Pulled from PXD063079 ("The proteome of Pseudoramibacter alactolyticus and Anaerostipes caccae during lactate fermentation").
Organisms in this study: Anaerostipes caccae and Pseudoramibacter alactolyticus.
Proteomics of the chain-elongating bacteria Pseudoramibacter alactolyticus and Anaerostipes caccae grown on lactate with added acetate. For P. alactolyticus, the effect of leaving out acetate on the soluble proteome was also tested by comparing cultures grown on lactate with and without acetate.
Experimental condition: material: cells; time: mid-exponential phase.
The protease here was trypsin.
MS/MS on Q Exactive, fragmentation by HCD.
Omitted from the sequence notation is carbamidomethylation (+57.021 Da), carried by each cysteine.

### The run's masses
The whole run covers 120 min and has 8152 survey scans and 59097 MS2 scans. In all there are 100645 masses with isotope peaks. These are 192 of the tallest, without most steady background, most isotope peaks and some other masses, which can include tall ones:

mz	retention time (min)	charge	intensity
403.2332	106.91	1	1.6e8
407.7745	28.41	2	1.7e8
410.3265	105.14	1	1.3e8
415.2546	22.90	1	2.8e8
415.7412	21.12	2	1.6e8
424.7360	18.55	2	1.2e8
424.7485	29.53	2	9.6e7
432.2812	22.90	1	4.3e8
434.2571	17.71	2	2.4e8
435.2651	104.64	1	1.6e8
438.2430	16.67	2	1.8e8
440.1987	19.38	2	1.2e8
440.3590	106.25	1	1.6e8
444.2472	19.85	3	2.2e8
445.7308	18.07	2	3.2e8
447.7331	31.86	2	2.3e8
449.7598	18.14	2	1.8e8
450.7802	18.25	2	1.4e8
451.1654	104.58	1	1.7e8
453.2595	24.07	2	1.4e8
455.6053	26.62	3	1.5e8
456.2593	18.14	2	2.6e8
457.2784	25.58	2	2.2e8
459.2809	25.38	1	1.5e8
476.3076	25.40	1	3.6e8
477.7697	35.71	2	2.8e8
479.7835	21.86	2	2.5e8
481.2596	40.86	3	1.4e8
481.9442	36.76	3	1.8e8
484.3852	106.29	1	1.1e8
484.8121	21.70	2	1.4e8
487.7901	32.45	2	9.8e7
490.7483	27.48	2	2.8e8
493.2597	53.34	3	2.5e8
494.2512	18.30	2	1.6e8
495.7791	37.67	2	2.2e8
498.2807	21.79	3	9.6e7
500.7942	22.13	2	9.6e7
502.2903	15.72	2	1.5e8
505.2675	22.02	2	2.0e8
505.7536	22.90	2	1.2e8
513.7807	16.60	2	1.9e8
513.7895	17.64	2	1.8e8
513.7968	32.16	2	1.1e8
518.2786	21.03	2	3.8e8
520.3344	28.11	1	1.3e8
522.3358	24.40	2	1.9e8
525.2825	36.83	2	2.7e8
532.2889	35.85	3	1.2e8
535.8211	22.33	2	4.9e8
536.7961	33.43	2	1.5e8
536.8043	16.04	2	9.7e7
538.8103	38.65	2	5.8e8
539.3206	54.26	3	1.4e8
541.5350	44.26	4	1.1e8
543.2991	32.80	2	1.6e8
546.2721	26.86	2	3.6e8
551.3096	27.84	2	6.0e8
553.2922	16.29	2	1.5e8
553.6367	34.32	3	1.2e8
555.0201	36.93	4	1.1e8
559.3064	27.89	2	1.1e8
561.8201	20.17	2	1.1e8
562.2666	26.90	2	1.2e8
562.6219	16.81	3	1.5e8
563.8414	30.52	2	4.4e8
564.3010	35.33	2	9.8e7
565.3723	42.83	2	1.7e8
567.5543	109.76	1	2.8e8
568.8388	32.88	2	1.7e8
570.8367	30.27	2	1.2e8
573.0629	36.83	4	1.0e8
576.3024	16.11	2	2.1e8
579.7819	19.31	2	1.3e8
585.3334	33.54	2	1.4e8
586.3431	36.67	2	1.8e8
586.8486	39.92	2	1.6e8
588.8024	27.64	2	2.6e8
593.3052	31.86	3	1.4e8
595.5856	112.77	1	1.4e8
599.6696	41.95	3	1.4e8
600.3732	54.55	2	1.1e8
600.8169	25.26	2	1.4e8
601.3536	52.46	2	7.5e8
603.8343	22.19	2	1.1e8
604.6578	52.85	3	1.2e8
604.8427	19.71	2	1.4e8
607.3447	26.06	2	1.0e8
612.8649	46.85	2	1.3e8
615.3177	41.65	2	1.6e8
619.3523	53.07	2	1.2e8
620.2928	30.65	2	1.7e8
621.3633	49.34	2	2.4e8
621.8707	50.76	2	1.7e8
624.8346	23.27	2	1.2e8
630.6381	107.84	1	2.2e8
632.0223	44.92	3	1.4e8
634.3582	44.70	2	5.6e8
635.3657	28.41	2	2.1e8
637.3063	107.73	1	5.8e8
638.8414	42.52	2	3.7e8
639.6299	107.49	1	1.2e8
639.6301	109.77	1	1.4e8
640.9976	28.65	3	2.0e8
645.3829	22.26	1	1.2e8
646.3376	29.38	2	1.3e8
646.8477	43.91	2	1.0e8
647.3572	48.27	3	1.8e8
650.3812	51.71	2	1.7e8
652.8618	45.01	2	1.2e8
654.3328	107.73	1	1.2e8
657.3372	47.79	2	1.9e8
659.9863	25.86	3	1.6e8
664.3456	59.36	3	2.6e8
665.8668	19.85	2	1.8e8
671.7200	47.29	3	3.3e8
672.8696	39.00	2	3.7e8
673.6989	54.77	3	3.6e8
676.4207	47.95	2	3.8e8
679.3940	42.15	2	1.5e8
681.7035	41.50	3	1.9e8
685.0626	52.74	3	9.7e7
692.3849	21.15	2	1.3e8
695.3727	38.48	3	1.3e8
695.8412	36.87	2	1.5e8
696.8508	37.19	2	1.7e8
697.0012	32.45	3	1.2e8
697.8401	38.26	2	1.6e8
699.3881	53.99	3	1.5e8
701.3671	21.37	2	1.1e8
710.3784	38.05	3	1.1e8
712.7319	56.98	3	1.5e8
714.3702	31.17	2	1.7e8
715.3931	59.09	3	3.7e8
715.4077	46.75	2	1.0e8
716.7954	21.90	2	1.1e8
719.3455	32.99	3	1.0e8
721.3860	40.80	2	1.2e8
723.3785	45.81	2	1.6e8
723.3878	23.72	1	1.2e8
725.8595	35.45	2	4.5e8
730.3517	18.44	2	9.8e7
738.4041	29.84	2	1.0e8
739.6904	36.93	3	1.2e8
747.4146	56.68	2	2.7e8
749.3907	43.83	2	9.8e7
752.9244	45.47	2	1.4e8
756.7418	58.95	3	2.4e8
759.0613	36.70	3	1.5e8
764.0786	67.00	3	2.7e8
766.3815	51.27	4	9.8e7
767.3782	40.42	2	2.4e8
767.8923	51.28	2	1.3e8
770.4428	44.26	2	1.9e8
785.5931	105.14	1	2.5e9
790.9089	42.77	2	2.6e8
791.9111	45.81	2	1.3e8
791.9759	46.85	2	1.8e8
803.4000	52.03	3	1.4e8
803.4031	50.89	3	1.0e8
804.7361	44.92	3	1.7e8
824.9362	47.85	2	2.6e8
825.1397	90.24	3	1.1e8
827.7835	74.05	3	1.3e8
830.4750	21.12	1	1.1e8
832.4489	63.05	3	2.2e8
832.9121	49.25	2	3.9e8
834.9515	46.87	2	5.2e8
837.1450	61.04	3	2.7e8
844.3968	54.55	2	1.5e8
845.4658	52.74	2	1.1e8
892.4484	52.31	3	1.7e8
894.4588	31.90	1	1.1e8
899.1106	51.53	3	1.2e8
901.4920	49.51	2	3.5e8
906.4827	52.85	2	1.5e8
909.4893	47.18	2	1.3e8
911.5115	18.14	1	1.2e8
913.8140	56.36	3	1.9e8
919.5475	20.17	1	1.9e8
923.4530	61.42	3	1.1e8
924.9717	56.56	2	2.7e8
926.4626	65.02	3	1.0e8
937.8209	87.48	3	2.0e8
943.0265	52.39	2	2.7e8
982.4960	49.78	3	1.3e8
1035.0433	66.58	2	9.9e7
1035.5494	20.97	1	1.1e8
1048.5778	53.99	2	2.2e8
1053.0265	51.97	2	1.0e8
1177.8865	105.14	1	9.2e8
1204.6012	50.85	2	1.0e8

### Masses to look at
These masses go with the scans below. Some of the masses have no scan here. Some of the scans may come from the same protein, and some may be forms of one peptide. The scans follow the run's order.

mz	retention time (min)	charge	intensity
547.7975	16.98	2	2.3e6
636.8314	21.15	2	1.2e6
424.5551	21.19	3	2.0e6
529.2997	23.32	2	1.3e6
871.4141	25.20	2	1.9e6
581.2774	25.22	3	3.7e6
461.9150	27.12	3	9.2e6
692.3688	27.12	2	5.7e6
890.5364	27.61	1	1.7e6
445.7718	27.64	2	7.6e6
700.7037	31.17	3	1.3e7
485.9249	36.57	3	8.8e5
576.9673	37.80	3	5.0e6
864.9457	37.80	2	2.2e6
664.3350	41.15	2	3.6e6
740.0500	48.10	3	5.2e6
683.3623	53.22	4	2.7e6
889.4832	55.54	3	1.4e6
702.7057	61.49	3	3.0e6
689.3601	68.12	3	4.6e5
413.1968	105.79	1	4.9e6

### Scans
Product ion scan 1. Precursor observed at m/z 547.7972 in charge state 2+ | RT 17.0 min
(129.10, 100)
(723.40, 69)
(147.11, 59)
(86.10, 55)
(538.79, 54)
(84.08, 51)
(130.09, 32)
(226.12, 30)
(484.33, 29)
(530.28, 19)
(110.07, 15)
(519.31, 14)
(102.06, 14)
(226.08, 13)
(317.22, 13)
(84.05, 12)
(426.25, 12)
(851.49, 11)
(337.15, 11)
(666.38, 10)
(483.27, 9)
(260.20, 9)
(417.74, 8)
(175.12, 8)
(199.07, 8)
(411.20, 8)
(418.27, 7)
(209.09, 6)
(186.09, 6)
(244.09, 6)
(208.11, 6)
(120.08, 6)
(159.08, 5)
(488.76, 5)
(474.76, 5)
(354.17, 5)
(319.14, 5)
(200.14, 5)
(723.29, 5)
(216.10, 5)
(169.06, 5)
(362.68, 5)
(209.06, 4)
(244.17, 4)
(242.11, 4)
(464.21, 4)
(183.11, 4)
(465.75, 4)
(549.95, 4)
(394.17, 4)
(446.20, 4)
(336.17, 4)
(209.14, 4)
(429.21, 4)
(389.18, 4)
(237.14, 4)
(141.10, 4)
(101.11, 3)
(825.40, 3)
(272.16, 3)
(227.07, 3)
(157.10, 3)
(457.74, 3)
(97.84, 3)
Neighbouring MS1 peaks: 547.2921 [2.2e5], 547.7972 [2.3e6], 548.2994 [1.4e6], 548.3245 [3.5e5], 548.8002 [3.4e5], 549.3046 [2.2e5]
Likeliest peptide: ENKGFTTGIK
Match probability: 99%
Alternative assignments: none found
Source protein: ABC transporter, substrate-binding protein, family 3 (ANACAC_02902, B0MHE0, Anaerostipes caccae)
Assigned peaks:
- 84.05: imm(E-H2O)
- 84.08: imm(K-NH3)
- 86.10: imm(L/I)
- 101.11: imm(K)
- 102.06: a1
- 120.08: imm(F)
- 129.10: y1-H2O
- 130.09: y1-NH3
- 147.11: y1
- 159.08: int(TG)
- 216.10: a2
- 226.08: b2-H2O
- 227.07: b2-NH3
- 244.09: b2
- 260.20: y2
- 272.16: int(TGI)
- 317.22: y3
- 354.17: b3-H2O
- 411.20: b4-H2O
- 417.74: y8-NH3++
- 418.27: y4
- 426.25: y8++
- 429.21: b4
- 474.76: y9-NH3++
- 483.27: y9++
- 519.31: y5
- 538.79: precursor-H2O++
- 666.38: y6
- 723.40: y7

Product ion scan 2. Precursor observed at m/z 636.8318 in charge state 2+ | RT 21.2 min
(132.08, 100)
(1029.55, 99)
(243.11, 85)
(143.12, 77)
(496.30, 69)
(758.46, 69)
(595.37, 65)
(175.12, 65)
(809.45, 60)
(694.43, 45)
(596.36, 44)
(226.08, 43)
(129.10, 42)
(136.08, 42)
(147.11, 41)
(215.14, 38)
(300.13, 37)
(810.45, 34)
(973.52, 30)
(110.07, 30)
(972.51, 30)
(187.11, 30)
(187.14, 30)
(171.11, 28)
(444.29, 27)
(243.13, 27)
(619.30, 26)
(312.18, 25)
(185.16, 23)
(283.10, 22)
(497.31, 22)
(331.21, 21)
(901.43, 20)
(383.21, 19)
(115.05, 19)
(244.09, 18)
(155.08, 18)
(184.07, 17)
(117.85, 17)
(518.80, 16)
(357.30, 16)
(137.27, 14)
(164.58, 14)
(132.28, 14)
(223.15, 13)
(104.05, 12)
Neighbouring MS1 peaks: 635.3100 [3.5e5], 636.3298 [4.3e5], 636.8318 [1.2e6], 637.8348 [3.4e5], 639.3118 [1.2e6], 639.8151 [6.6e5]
Likeliest peptide: NQGYDVVLAHR picked at isotope +1
Match probability: 99%
Alternative assignments: none found
Source protein: ABC transporter, substrate-binding protein, family 3 (ANACAC_02902, B0MHE0, Anaerostipes caccae)
Assigned peaks:
- 110.07: imm(H)
- 136.08: imm(Y)
- 175.12: y1
- 226.08: b2-NH3
- 243.11: b2
- 283.10: b3-NH3
- 300.13: b3
- 312.18: y2
- 383.21: y3
- 496.30: y4
- 595.37: y5
- 694.43: y6
- 809.45: y7
- 972.51: y8
- 973.52: y8 isotope
- 1029.55: y9

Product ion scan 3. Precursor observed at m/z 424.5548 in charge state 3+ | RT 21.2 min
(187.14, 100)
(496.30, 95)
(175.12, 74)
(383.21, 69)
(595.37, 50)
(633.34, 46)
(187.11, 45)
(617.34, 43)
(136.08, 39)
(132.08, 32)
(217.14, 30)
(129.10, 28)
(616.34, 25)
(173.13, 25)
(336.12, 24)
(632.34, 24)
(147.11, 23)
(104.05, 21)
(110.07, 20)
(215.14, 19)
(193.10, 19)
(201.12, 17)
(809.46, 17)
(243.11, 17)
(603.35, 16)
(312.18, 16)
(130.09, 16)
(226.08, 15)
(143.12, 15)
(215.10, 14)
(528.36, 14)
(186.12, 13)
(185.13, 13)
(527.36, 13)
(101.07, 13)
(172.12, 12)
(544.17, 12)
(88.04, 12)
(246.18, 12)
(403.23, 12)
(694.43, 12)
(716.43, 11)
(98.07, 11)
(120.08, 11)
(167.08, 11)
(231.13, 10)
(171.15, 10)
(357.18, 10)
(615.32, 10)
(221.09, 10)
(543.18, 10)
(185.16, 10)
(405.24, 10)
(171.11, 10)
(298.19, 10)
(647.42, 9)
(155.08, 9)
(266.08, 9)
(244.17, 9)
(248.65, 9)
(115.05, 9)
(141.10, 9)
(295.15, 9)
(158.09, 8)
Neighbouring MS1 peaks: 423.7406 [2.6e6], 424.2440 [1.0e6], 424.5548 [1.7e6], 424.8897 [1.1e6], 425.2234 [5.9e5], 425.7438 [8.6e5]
Likeliest peptide: NQGYDVVLAHR
Match probability: 99%
Alternative assignments: none found
Source protein: ABC transporter, substrate-binding protein, family 3 (ANACAC_02902, B0MHE0, Anaerostipes caccae)
Assigned peaks:
- 88.04: imm(D)
- 101.07: imm(Q)
- 110.07: imm(H)
- 136.08: imm(Y)
- 158.09: y1-NH3
- 175.12: y1
- 226.08: b2-NH3
- 243.11: b2
- 248.65: y4++
- 295.15: y2-NH3
- 298.19: y5++
- 312.18: y2
- 336.12: int(GYD)
- 383.21: y3
- 405.24: y7++
- 496.30: y4
- 595.37: y5
- 694.43: y6
- 809.46: y7

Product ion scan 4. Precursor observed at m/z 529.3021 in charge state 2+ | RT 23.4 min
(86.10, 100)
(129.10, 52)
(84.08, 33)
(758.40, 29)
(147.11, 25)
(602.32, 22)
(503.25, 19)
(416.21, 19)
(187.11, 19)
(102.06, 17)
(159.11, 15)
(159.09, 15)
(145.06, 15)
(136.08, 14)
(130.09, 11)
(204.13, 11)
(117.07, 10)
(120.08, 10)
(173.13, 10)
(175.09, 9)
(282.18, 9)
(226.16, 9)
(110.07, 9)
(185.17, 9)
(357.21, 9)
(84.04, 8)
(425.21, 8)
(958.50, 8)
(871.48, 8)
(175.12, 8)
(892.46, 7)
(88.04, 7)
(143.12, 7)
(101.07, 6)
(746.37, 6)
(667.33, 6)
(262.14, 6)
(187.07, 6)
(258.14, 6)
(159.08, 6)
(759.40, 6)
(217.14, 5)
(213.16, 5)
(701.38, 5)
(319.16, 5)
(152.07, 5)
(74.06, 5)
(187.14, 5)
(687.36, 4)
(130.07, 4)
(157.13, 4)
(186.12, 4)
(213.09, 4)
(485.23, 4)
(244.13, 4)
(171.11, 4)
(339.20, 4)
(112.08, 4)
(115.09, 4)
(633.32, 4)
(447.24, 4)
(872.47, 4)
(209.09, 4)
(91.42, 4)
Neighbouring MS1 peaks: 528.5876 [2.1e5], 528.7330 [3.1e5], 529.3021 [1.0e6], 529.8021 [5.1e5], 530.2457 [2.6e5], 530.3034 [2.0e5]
Likeliest peptide: VSLGVVSPN[+0.9840]GK
Match probability: 99%
Alternative assignments: none found
Source protein: ABC transporter, substrate-binding protein, family 3 (ANACAC_02902, B0MHE0, Anaerostipes caccae)
Assigned peaks:
- 84.08: imm(K-NH3)
- 86.10: imm(L/I)
- 129.10: y1-H2O
- 130.09: y1-NH3
- 143.12: int(LG-CO)
- 147.11: y1
- 159.11: a2
- 171.11: int(LG)
- 186.12: y2-H2O
- 187.11: b2
- 204.13: y2
- 213.09: int(PN[+0.9840])
- 258.14: int(SLG)
- 282.18: b3-H2O
- 319.16: y3
- 339.20: b4-H2O
- 357.21: b4
- 416.21: y4
- 485.23: y5-H2O
- 503.25: y5
- 602.32: y6
- 701.38: y7
- 758.40: y8
- 871.48: y9
- 958.50: y10

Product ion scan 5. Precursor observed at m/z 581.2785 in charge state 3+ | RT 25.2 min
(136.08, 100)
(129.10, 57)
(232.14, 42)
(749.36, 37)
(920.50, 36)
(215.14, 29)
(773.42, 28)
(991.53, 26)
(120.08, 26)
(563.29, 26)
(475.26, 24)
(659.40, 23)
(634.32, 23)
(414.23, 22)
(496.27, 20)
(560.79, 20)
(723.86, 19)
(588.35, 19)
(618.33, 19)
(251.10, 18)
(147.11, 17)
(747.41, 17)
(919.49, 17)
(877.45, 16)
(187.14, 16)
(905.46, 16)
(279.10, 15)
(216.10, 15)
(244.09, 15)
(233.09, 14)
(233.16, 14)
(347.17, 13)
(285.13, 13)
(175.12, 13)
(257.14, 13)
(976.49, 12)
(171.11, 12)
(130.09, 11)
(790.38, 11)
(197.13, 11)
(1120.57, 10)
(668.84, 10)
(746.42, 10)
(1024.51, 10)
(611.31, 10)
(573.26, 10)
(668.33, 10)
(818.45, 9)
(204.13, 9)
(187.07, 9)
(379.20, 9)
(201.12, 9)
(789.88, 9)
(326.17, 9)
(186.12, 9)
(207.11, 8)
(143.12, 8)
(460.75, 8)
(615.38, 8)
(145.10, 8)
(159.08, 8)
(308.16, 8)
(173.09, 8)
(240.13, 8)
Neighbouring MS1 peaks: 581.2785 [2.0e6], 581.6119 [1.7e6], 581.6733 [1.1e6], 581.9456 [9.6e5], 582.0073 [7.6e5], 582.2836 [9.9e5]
Likeliest peptide: YDQNTEAFNALKDGR
Match probability: 99%
Alternative assignments: none found
Source protein: ABC transporter, substrate-binding protein, family 3 (ANACAC_02902, B0MHE0, Anaerostipes caccae)
Assigned peaks:
- 120.08: imm(F)
- 136.08: imm(Y)
- 175.12: y1
- 216.10: int(NT)
- 232.14: y2
- 244.09: int(DQ)
- 251.10: a2
- 279.10: b2
- 347.17: y3
- 414.23: int(LKDG)
- 460.75: y8++
- 475.26: y4
- 496.27: y9++
- 560.79: y10++
- 588.35: y5
- 611.31: y11++
- 668.33: y12++
- 668.84: y12++ isotope
- 723.86: y13-NH3++
- 773.42: y7
- 789.88: y14++
- 790.38: y14++ isotope
- 920.50: y8
- 991.53: y9
- 1120.57: y10

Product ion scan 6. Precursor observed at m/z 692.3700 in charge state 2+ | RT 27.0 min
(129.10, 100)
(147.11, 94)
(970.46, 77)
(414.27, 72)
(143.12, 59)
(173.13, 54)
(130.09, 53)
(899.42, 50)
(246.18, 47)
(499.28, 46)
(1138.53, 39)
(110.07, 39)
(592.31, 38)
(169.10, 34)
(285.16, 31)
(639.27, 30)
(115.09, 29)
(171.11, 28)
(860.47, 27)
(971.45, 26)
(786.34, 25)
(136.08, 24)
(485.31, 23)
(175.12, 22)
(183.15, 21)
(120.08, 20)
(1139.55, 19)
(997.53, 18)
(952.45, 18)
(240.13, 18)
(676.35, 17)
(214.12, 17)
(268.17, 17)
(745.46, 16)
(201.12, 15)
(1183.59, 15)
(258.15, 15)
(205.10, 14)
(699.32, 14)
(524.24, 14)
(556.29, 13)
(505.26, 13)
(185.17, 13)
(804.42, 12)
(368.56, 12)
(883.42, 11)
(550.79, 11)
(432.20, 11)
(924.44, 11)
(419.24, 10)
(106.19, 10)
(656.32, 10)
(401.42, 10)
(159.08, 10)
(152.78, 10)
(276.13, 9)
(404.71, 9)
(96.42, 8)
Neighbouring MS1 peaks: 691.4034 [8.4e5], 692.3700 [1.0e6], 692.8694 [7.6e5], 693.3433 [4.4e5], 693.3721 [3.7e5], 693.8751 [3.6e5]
Likeliest peptide: SLGEHDFIAPAVK
Match probability: 99%
Alternative assignments: none found
Source protein: ABC transporter, substrate-binding protein, family 3 (ANACAC_02902, B0MHE0, Anaerostipes caccae)
Assigned peaks:
- 110.07: imm(H)
- 120.08: imm(F)
- 129.10: y1-H2O
- 130.09: y1-NH3
- 143.12: int(LG-CO)
- 147.11: y1
- 169.10: int(AP)
- 171.11: int(LG)
- 173.13: a2
- 201.12: b2
- 240.13: b3-H2O
- 246.18: y2
- 258.15: b3
- 268.17: int(PAV)
- 414.27: y4
- 485.31: y5
- 499.28: y9++
- 524.24: b5
- 592.31: y11++
- 639.27: b6
- 745.46: y7
- 786.34: b7
- 860.47: y8
- 899.42: b8
- 952.45: b9-H2O
- 970.46: b9
- 997.53: y9
- 1138.53: b11
- 1183.59: y11

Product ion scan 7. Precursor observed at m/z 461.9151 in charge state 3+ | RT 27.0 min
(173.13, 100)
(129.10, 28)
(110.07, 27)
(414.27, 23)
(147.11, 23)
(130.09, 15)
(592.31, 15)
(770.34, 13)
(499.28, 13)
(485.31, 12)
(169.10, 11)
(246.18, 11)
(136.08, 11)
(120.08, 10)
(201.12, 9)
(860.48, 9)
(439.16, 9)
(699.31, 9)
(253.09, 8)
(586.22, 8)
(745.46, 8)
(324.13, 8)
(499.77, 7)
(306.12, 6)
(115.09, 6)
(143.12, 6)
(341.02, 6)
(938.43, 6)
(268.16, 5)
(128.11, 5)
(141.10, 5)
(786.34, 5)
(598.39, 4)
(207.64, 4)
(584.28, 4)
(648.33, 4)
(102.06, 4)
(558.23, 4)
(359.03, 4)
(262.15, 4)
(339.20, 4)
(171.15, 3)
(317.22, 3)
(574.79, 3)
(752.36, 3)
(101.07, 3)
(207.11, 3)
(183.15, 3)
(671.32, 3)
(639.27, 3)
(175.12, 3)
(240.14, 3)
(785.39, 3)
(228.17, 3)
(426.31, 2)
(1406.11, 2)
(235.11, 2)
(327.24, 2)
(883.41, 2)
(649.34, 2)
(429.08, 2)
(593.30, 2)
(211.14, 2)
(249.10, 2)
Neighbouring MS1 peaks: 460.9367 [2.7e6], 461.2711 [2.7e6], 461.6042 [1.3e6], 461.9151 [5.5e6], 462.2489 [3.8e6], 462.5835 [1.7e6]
Same neutral mass as scan 6, at another charge and at about the same time. The peaks in common include that scan's y1, y2, y4, y5, y7, y8, y9++ and y11++.
Likeliest peptide: SLGEHDFIAPAVK
Match probability: 99%
Alternative assignments: none found
Source protein: ABC transporter, substrate-binding protein, family 3 (ANACAC_02902, B0MHE0, Anaerostipes caccae)
Assigned peaks:
- 102.06: imm(E)
- 110.07: imm(H)
- 120.08: imm(F)
- 129.10: y1-H2O
- 130.09: y1-NH3
- 141.10: int(AP-CO)
- 147.11: y1
- 169.10: int(AP)
- 173.13: a2
- 201.12: b2
- 207.64: y4++
- 228.17: y2-H2O
- 240.14: b3-H2O
- 246.18: y2
- 253.09: int(HD)
- 268.16: int(PAV)
- 306.12: int(GEH-H2O)
- 317.22: y3
- 324.13: int(GEH)
- 339.20: int(APAV)
- 414.27: y4
- 485.31: y5
- 499.28: y9++
- 592.31: y11++
- 598.39: y6
- 639.27: b6
- 745.46: y7
- 786.34: b7
- 860.48: y8

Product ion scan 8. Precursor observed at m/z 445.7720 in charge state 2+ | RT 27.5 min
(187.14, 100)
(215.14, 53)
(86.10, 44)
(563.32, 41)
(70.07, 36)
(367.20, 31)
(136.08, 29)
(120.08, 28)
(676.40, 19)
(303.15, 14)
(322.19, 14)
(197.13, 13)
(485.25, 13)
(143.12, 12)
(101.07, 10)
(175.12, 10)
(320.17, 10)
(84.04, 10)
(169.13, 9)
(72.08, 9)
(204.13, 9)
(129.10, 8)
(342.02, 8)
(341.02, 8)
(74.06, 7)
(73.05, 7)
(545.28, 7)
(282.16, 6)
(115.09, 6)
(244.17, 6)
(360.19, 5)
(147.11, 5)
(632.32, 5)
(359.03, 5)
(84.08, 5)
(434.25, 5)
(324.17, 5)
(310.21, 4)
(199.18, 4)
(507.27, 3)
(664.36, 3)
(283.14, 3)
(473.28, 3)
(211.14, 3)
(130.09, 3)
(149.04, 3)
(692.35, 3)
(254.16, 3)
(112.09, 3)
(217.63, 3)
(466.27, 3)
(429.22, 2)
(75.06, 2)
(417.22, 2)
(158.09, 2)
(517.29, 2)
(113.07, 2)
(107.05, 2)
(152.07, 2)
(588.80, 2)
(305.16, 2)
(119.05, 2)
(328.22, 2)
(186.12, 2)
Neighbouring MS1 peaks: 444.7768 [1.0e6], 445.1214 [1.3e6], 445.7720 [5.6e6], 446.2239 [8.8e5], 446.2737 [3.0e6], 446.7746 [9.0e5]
Likeliest peptide: TLLPVYGK
Match probability: 99%
Alternative assignments: none found
Source protein: ABC transporter, substrate-binding protein, family 3 (ANACAC_02902, B0MHE0, Anaerostipes caccae)
Assigned peaks:
- 70.07: imm(P)
- 72.08: imm(V)
- 74.06: a1
- 84.08: imm(K-NH3)
- 86.10: imm(L/I)
- 129.10: y1-H2O
- 130.09: y1-NH3
- 136.08: imm(Y)
- 147.11: y1
- 186.12: y2-H2O
- 187.14: a2
- 197.13: b2-H2O
- 204.13: y2
- 211.14: int(LP)
- 215.14: b2
- 282.16: y5++
- 310.21: b3-H2O
- 328.22: b3
- 360.19: int(PVY)
- 367.20: y3
- 417.22: int(PVYG)
- 466.27: y4
- 473.28: int(LPVY)
- 563.32: y5
- 676.40: y6

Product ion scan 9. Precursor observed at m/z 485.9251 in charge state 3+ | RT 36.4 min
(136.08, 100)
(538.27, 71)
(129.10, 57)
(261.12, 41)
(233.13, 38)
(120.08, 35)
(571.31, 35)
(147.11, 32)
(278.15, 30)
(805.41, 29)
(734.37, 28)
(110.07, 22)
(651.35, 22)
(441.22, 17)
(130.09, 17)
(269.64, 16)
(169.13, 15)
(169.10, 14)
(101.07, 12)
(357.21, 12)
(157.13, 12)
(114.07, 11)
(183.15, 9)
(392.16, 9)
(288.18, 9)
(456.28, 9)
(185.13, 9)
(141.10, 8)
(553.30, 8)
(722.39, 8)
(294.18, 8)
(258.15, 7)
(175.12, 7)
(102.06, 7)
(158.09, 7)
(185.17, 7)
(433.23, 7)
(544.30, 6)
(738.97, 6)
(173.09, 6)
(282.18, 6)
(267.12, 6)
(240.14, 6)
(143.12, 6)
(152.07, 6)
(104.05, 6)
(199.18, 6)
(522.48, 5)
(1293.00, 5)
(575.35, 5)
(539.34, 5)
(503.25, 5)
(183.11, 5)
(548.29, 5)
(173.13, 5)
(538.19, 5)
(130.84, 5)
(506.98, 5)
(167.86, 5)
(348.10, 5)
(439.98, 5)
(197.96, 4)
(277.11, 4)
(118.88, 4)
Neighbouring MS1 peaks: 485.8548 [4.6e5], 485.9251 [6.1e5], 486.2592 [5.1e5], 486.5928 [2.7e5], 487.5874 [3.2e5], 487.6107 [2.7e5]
Likeliest peptide: KEVVDYALPYMK
Match probability: 99%
Alternative assignments: none found
Source protein: ABC transporter, substrate-binding protein, family 3 (ANACAC_02902, B0MHE0, Anaerostipes caccae)
Assigned peaks:
- 102.06: imm(E)
- 104.05: imm(M)
- 129.10: y1-H2O
- 130.09: y1-NH3
- 136.08: imm(Y)
- 147.11: y1
- 157.13: int(AL-CO)
- 185.13: int(AL)
- 240.14: b2-H2O
- 258.15: b2
- 261.12: y2-NH3
- 269.64: y4++
- 278.15: y2
- 282.18: int(ALP)
- 357.21: b3
- 392.16: int(PYM)
- 441.22: y3
- 456.28: b4
- 538.27: y4
- 553.30: b5-H2O
- 571.31: b5
- 651.35: y5
- 722.39: y6
- 734.37: b6
- 805.41: b7

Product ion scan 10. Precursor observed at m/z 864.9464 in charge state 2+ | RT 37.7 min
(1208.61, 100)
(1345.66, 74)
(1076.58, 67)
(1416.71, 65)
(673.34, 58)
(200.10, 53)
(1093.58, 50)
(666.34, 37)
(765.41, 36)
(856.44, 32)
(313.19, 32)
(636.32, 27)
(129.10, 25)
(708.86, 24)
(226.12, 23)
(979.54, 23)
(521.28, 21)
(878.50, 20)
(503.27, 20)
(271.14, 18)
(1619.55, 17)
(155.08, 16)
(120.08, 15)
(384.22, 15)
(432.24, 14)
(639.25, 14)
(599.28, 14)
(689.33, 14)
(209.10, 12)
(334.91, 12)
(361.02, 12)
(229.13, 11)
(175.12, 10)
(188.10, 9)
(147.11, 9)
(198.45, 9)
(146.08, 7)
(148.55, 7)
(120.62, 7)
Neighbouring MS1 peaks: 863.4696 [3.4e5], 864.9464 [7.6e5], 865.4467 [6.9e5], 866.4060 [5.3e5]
Likeliest peptide: GAALAHDNTLVYAWAR
Match probability: 99%
Alternative assignments: none found
Source protein: ABC transporter, substrate-binding protein, family 3 (ANACAC_02902, B0MHE0, Anaerostipes caccae)
Assigned peaks:
- 175.12: y1
- 200.10: b3
- 209.10: int(AH)
- 229.13: y2-NH3
- 313.19: b4
- 384.22: b5
- 432.24: y3
- 503.27: y4
- 521.28: b6
- 636.32: b7
- 666.34: y5
- 673.34: y11++
- 708.86: y12++
- 765.41: y6
- 856.44: precursor-NH3++
- 878.50: y7
- 979.54: y8
- 1093.58: y9
- 1208.61: y10
- 1345.66: y11
- 1416.71: y12

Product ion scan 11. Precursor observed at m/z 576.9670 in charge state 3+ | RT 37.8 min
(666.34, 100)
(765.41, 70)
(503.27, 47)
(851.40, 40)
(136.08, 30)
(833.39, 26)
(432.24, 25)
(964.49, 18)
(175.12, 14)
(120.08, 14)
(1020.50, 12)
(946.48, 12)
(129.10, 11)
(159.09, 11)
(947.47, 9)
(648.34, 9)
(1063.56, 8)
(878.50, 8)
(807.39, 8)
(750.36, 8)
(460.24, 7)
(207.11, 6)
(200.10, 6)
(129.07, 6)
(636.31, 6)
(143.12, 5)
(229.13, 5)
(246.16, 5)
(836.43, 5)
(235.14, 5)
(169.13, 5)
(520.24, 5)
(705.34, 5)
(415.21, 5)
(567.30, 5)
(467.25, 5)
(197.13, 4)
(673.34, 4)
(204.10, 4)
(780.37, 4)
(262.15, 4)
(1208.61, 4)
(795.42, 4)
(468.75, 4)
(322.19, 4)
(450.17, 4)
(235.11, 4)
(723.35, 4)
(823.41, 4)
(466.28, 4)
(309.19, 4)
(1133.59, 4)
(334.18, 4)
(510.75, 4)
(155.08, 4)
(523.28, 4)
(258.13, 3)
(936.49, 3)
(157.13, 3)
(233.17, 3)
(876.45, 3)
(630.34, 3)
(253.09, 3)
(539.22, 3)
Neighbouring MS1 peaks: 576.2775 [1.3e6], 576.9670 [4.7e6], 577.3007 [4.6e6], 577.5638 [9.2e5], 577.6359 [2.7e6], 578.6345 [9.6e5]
The same neutral mass as scan 10, in a different charge state and at about the same time. Shared peaks include scan 10's y1, y3, y4, y5, y6, y7, y10 and y11++.
Likeliest peptide: GAALAHDNTLVYAWAR
Match probability: 99%
Alternative assignments: none found
Source protein: ABC transporter, substrate-binding protein, family 3 (ANACAC_02902, B0MHE0, Anaerostipes caccae)
Assigned peaks:
- 129.07: b2
- 136.08: imm(Y)
- 159.09: imm(W)
- 175.12: y1
- 200.10: b3
- 207.11: int(YA-CO)
- 229.13: y2-NH3
- 235.11: int(YA)
- 246.16: y2
- 253.09: int(HD)
- 258.13: int(AW)
- 322.19: int(LAH)
- 334.18: int(VYA)
- 415.21: y3-NH3
- 432.24: y3
- 503.27: y4
- 523.28: b11-H2O++
- 636.31: b7
- 666.34: y5
- 673.34: y11++
- 750.36: b8
- 765.41: y6
- 833.39: b9-H2O
- 836.43: y15++
- 851.40: b9
- 878.50: y7
- 936.49: a10
- 946.48: b10-H2O
- 964.49: b10
- 1063.56: b11
- 1208.61: y10

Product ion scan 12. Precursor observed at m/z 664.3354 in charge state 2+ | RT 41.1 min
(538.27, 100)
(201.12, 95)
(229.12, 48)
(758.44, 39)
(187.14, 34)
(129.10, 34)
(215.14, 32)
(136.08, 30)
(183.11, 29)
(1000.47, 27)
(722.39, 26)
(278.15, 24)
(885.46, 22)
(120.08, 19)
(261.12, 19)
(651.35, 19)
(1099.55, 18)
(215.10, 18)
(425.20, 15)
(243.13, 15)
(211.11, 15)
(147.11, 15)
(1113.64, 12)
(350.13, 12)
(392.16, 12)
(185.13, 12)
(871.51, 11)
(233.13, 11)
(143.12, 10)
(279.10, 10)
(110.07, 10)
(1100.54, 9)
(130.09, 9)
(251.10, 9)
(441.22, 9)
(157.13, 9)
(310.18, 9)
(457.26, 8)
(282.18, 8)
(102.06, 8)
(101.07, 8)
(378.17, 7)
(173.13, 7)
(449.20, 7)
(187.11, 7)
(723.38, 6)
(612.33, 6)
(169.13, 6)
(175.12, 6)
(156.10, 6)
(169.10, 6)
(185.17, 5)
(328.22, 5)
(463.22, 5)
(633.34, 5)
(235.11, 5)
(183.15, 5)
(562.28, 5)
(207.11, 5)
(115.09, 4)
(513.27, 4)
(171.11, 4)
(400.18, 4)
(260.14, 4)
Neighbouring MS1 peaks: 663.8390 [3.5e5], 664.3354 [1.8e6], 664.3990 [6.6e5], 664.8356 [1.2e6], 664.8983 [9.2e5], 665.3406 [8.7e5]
Compared with scan 9, this peptide measures about 128.10 Da lighter. Recurring here: that scan's y1, y2, y3, y4, y5 and y6. Moved by the same mass: that scan's b3 to 229.12 (b2 here).
Likeliest peptide: EVVDYALPYMK
Match probability: 99%
Alternative assignments: none found
Source protein: ABC transporter, substrate-binding protein, family 3 (ANACAC_02902, B0MHE0, Anaerostipes caccae)
Assigned peaks:
- 102.06: a1
- 129.10: y1-H2O
- 130.09: y1-NH3
- 136.08: imm(Y)
- 147.11: y1
- 157.13: int(AL-CO)
- 185.13: int(AL)
- 187.11: int(VD-CO)
- 201.12: a2
- 207.11: int(YA-CO)
- 211.11: b2-H2O
- 215.10: int(VD)
- 229.12: b2
- 235.11: int(YA)
- 251.10: int(DY-CO)
- 260.14: y2-H2O
- 261.12: y2-NH3
- 278.15: y2
- 279.10: int(DY)
- 282.18: int(ALP)
- 310.18: b3-H2O
- 350.13: int(DYA)
- 378.17: int(VDY)
- 392.16: int(PYM)
- 425.20: b4-H2O
- 441.22: y3
- 449.20: int(VDYA)
- 463.22: int(DYAL)
- 538.27: y4
- 651.35: y5
- 722.39: y6
- 885.46: y7
- 1000.47: y8
- 1099.55: y9

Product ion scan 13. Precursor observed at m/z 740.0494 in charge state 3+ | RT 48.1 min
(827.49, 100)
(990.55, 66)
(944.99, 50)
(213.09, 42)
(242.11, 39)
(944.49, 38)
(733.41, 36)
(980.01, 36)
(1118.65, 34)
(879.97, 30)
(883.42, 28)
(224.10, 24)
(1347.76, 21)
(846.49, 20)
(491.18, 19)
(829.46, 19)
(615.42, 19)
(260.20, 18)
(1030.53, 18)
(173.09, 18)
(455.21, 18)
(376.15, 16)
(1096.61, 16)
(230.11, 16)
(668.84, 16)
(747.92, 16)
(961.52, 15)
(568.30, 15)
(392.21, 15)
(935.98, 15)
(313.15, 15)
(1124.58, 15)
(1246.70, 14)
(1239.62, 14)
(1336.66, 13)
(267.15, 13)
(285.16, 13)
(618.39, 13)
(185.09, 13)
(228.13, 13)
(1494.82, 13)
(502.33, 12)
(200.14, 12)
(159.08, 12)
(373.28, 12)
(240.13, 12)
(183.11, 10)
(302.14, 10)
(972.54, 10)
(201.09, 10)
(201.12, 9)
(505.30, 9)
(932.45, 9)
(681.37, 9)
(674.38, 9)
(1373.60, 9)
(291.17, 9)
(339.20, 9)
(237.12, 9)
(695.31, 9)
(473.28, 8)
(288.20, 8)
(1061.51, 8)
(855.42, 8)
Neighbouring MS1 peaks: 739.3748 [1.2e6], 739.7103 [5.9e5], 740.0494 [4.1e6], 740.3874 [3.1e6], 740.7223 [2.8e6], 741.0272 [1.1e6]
Likeliest peptide: GTTAETYFTQKYPDIELLK
Match probability: 99%
Alternative assignments: none found
Source protein: ABC transporter, substrate-binding protein, family 3 (ANACAC_02902, B0MHE0, Anaerostipes caccae)
Assigned peaks:
- 159.08: b2
- 173.09: int(TA)
- 185.09: int(PD-CO)
- 201.09: int(AE)
- 213.09: int(PD)
- 230.11: int(TQ)
- 242.11: b3-H2O
- 260.20: y2
- 302.14: int(TAE)
- 313.15: b4-H2O
- 373.28: y3
- 376.15: int(YPD)
- 455.21: int(PDIE)
- 502.33: y4
- 568.30: int(PDIEL)
- 615.42: y5
- 674.38: y11++
- 747.92: y12++
- 827.49: y7
- 829.46: y13++
- 879.97: y14++
- 935.98: y15-NH3++
- 944.49: y15++
- 944.99: y15++ isotope
- 972.54: y8-H2O
- 980.01: y16++
- 990.55: y8
- 1030.53: y17++
- 1118.65: y9
- 1246.70: y10
- 1347.76: y11
- 1494.82: y12

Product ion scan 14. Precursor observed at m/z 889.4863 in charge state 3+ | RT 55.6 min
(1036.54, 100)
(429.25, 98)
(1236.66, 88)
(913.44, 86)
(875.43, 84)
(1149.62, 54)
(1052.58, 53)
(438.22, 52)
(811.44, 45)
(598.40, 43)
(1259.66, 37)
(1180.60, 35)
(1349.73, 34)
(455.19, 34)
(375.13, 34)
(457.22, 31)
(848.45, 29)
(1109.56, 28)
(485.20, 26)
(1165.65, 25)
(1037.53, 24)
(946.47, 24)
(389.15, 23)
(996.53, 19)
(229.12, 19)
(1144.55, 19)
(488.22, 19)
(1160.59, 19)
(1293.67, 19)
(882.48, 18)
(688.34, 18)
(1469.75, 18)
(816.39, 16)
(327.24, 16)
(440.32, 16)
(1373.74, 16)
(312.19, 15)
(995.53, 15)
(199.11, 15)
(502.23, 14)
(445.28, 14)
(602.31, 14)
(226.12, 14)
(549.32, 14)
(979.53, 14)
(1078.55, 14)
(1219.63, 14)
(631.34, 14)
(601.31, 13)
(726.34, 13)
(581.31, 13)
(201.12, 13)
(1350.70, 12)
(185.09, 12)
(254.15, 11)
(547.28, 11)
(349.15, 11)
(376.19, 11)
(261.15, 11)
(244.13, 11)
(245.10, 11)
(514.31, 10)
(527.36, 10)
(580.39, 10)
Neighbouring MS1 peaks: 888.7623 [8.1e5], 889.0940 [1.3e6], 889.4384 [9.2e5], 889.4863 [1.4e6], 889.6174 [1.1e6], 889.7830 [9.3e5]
Likeliest peptide: VEFLQSNKVDVILANFTVTDERK picked at isotope +1
Match probability: 90%
Alternative assignments: none found
Source protein: ABC transporter, substrate-binding protein, family 3 (ANACAC_02902, B0MHE0, Anaerostipes caccae)
Assigned peaks:
- 201.12: a2
- 229.12: b2
- 376.19: b3
- 547.28: y4
- 848.45: y7
- 995.53: y8
- 1109.56: y9
- 1160.59: b10
- 1180.60: y10
- 1259.66: b11
- 1293.67: y11

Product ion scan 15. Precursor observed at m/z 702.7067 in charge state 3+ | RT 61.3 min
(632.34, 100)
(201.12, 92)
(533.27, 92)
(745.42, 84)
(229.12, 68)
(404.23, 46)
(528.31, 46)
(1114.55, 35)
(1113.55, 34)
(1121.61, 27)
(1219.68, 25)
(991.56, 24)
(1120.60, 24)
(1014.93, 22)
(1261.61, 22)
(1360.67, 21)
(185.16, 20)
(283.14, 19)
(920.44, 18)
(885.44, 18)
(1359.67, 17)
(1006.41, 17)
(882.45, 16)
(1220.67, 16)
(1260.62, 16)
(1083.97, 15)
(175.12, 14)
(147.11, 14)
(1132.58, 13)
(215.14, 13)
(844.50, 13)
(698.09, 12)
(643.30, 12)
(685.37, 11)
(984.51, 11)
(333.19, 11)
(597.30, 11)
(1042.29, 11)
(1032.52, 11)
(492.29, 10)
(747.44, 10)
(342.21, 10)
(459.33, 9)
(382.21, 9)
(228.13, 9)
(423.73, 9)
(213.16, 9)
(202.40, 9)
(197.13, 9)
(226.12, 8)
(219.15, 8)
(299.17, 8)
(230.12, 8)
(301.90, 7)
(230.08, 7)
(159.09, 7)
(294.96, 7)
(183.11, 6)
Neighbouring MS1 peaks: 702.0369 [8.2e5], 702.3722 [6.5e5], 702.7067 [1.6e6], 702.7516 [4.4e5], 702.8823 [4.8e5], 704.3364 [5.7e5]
Likeliest peptide: DLLGDENKVEFVLVEAASR picked at isotope +2
Match probability: 99%
Alternative assignments: none found
Source protein: ABC transporter, substrate-binding protein, family 3 (ANACAC_02902, B0MHE0, Anaerostipes caccae)
Assigned peaks:
- 175.12: y1
- 185.16: int(VL-CO)
- 201.12: a2
- 213.16: int(VL)
- 229.12: b2
- 333.19: y3
- 342.21: b3
- 404.23: y4
- 533.27: y5
- 632.34: y6
- 643.30: b6
- 745.42: y7
- 844.50: y8
- 885.44: b8
- 984.51: b9
- 991.56: y9
- 1113.55: b10
- 1114.55: b10 isotope
- 1120.60: y10
- 1121.61: y10 isotope
- 1219.68: y11
- 1260.62: b11
- 1261.61: b11 isotope
- 1359.67: b12
- 1360.67: b12 isotope

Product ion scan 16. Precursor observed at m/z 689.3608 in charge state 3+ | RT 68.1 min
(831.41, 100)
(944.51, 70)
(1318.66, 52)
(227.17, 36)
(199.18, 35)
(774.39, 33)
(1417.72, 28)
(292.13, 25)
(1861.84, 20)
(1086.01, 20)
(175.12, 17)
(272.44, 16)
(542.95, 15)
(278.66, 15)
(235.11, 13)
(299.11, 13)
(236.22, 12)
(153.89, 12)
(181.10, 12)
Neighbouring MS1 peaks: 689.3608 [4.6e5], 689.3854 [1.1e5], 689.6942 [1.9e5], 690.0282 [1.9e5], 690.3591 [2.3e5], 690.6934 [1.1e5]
Likeliest peptide: LLYQMVCTLLGGELYHR
Match probability: 90%
Alternative assignments: none found
Source protein: Uncharacterized protein (ANACAC_02584, B0MG74, Anaerostipes caccae)
Assigned peaks:
- 175.12: y1
- 199.18: a2
- 227.17: b2
- 292.13: int(YQ)
- 774.39: y6
- 831.41: y7
- 944.51: y8
- 1318.66: y11
- 1417.72: y12

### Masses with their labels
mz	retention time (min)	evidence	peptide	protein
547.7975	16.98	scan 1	ENKGFTTGIK	ABC transporter, substrate-binding protein, family 3 (B0MHE0)
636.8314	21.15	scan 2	NQGYDVVLAHR picked at isotope +1	ABC transporter, substrate-binding protein, family 3 (B0MHE0)
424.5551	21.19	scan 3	NQGYDVVLAHR	ABC transporter, substrate-binding protein, family 3 (B0MHE0)
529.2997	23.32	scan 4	VSLGVVSPN[+0.9840]GK	ABC transporter, substrate-binding protein, family 3 (B0MHE0)
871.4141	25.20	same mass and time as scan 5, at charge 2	YDQNTEAFNALKDGR	ABC transporter, substrate-binding protein, family 3 (B0MHE0)
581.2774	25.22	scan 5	YDQNTEAFNALKDGR	ABC transporter, substrate-binding protein, family 3 (B0MHE0)
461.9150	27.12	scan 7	SLGEHDFIAPAVK	ABC transporter, substrate-binding protein, family 3 (B0MHE0)
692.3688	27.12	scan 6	SLGEHDFIAPAVK	ABC transporter, substrate-binding protein, family 3 (B0MHE0)
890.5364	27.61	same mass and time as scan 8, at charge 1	TLLPVYGK	ABC transporter, substrate-binding protein, family 3 (B0MHE0)
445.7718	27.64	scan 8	TLLPVYGK	ABC transporter, substrate-binding protein, family 3 (B0MHE0)
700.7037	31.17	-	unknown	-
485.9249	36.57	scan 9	KEVVDYALPYMK	ABC transporter, substrate-binding protein, family 3 (B0MHE0)
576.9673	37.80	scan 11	GAALAHDNTLVYAWAR	ABC transporter, substrate-binding protein, family 3 (B0MHE0)
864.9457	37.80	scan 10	GAALAHDNTLVYAWAR	ABC transporter, substrate-binding protein, family 3 (B0MHE0)
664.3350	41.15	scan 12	EVVDYALPYMK	ABC transporter, substrate-binding protein, family 3 (B0MHE0)
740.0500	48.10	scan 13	GTTAETYFTQKYPDIELLK	ABC transporter, substrate-binding protein, family 3 (B0MHE0)
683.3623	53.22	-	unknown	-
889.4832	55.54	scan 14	VEFLQSNKVDVILANFTVTDERK picked at isotope +1	ABC transporter, substrate-binding protein, family 3 (B0MHE0)
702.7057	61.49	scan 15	DLLGDENKVEFVLVEAASR picked at isotope +2	ABC transporter, substrate-binding protein, family 3 (B0MHE0)
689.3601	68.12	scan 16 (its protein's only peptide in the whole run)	LLYQMVCTLLGGELYHR	Uncharacterized protein (B0MG74) (rests on one peptide)
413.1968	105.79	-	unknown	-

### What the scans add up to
- Scans 1, 2, 3, 4, 5, 6, 7, 8, 9, 10, 11, 12, 13, 14 and 15: 12 peptides of ABC transporter, substrate-binding protein, family 3 (ANACAC_02902, B0MHE0, Anaerostipes caccae). These scans cover residues 67-77, 81-144, 162-234 and 264-271 of its 289 residues.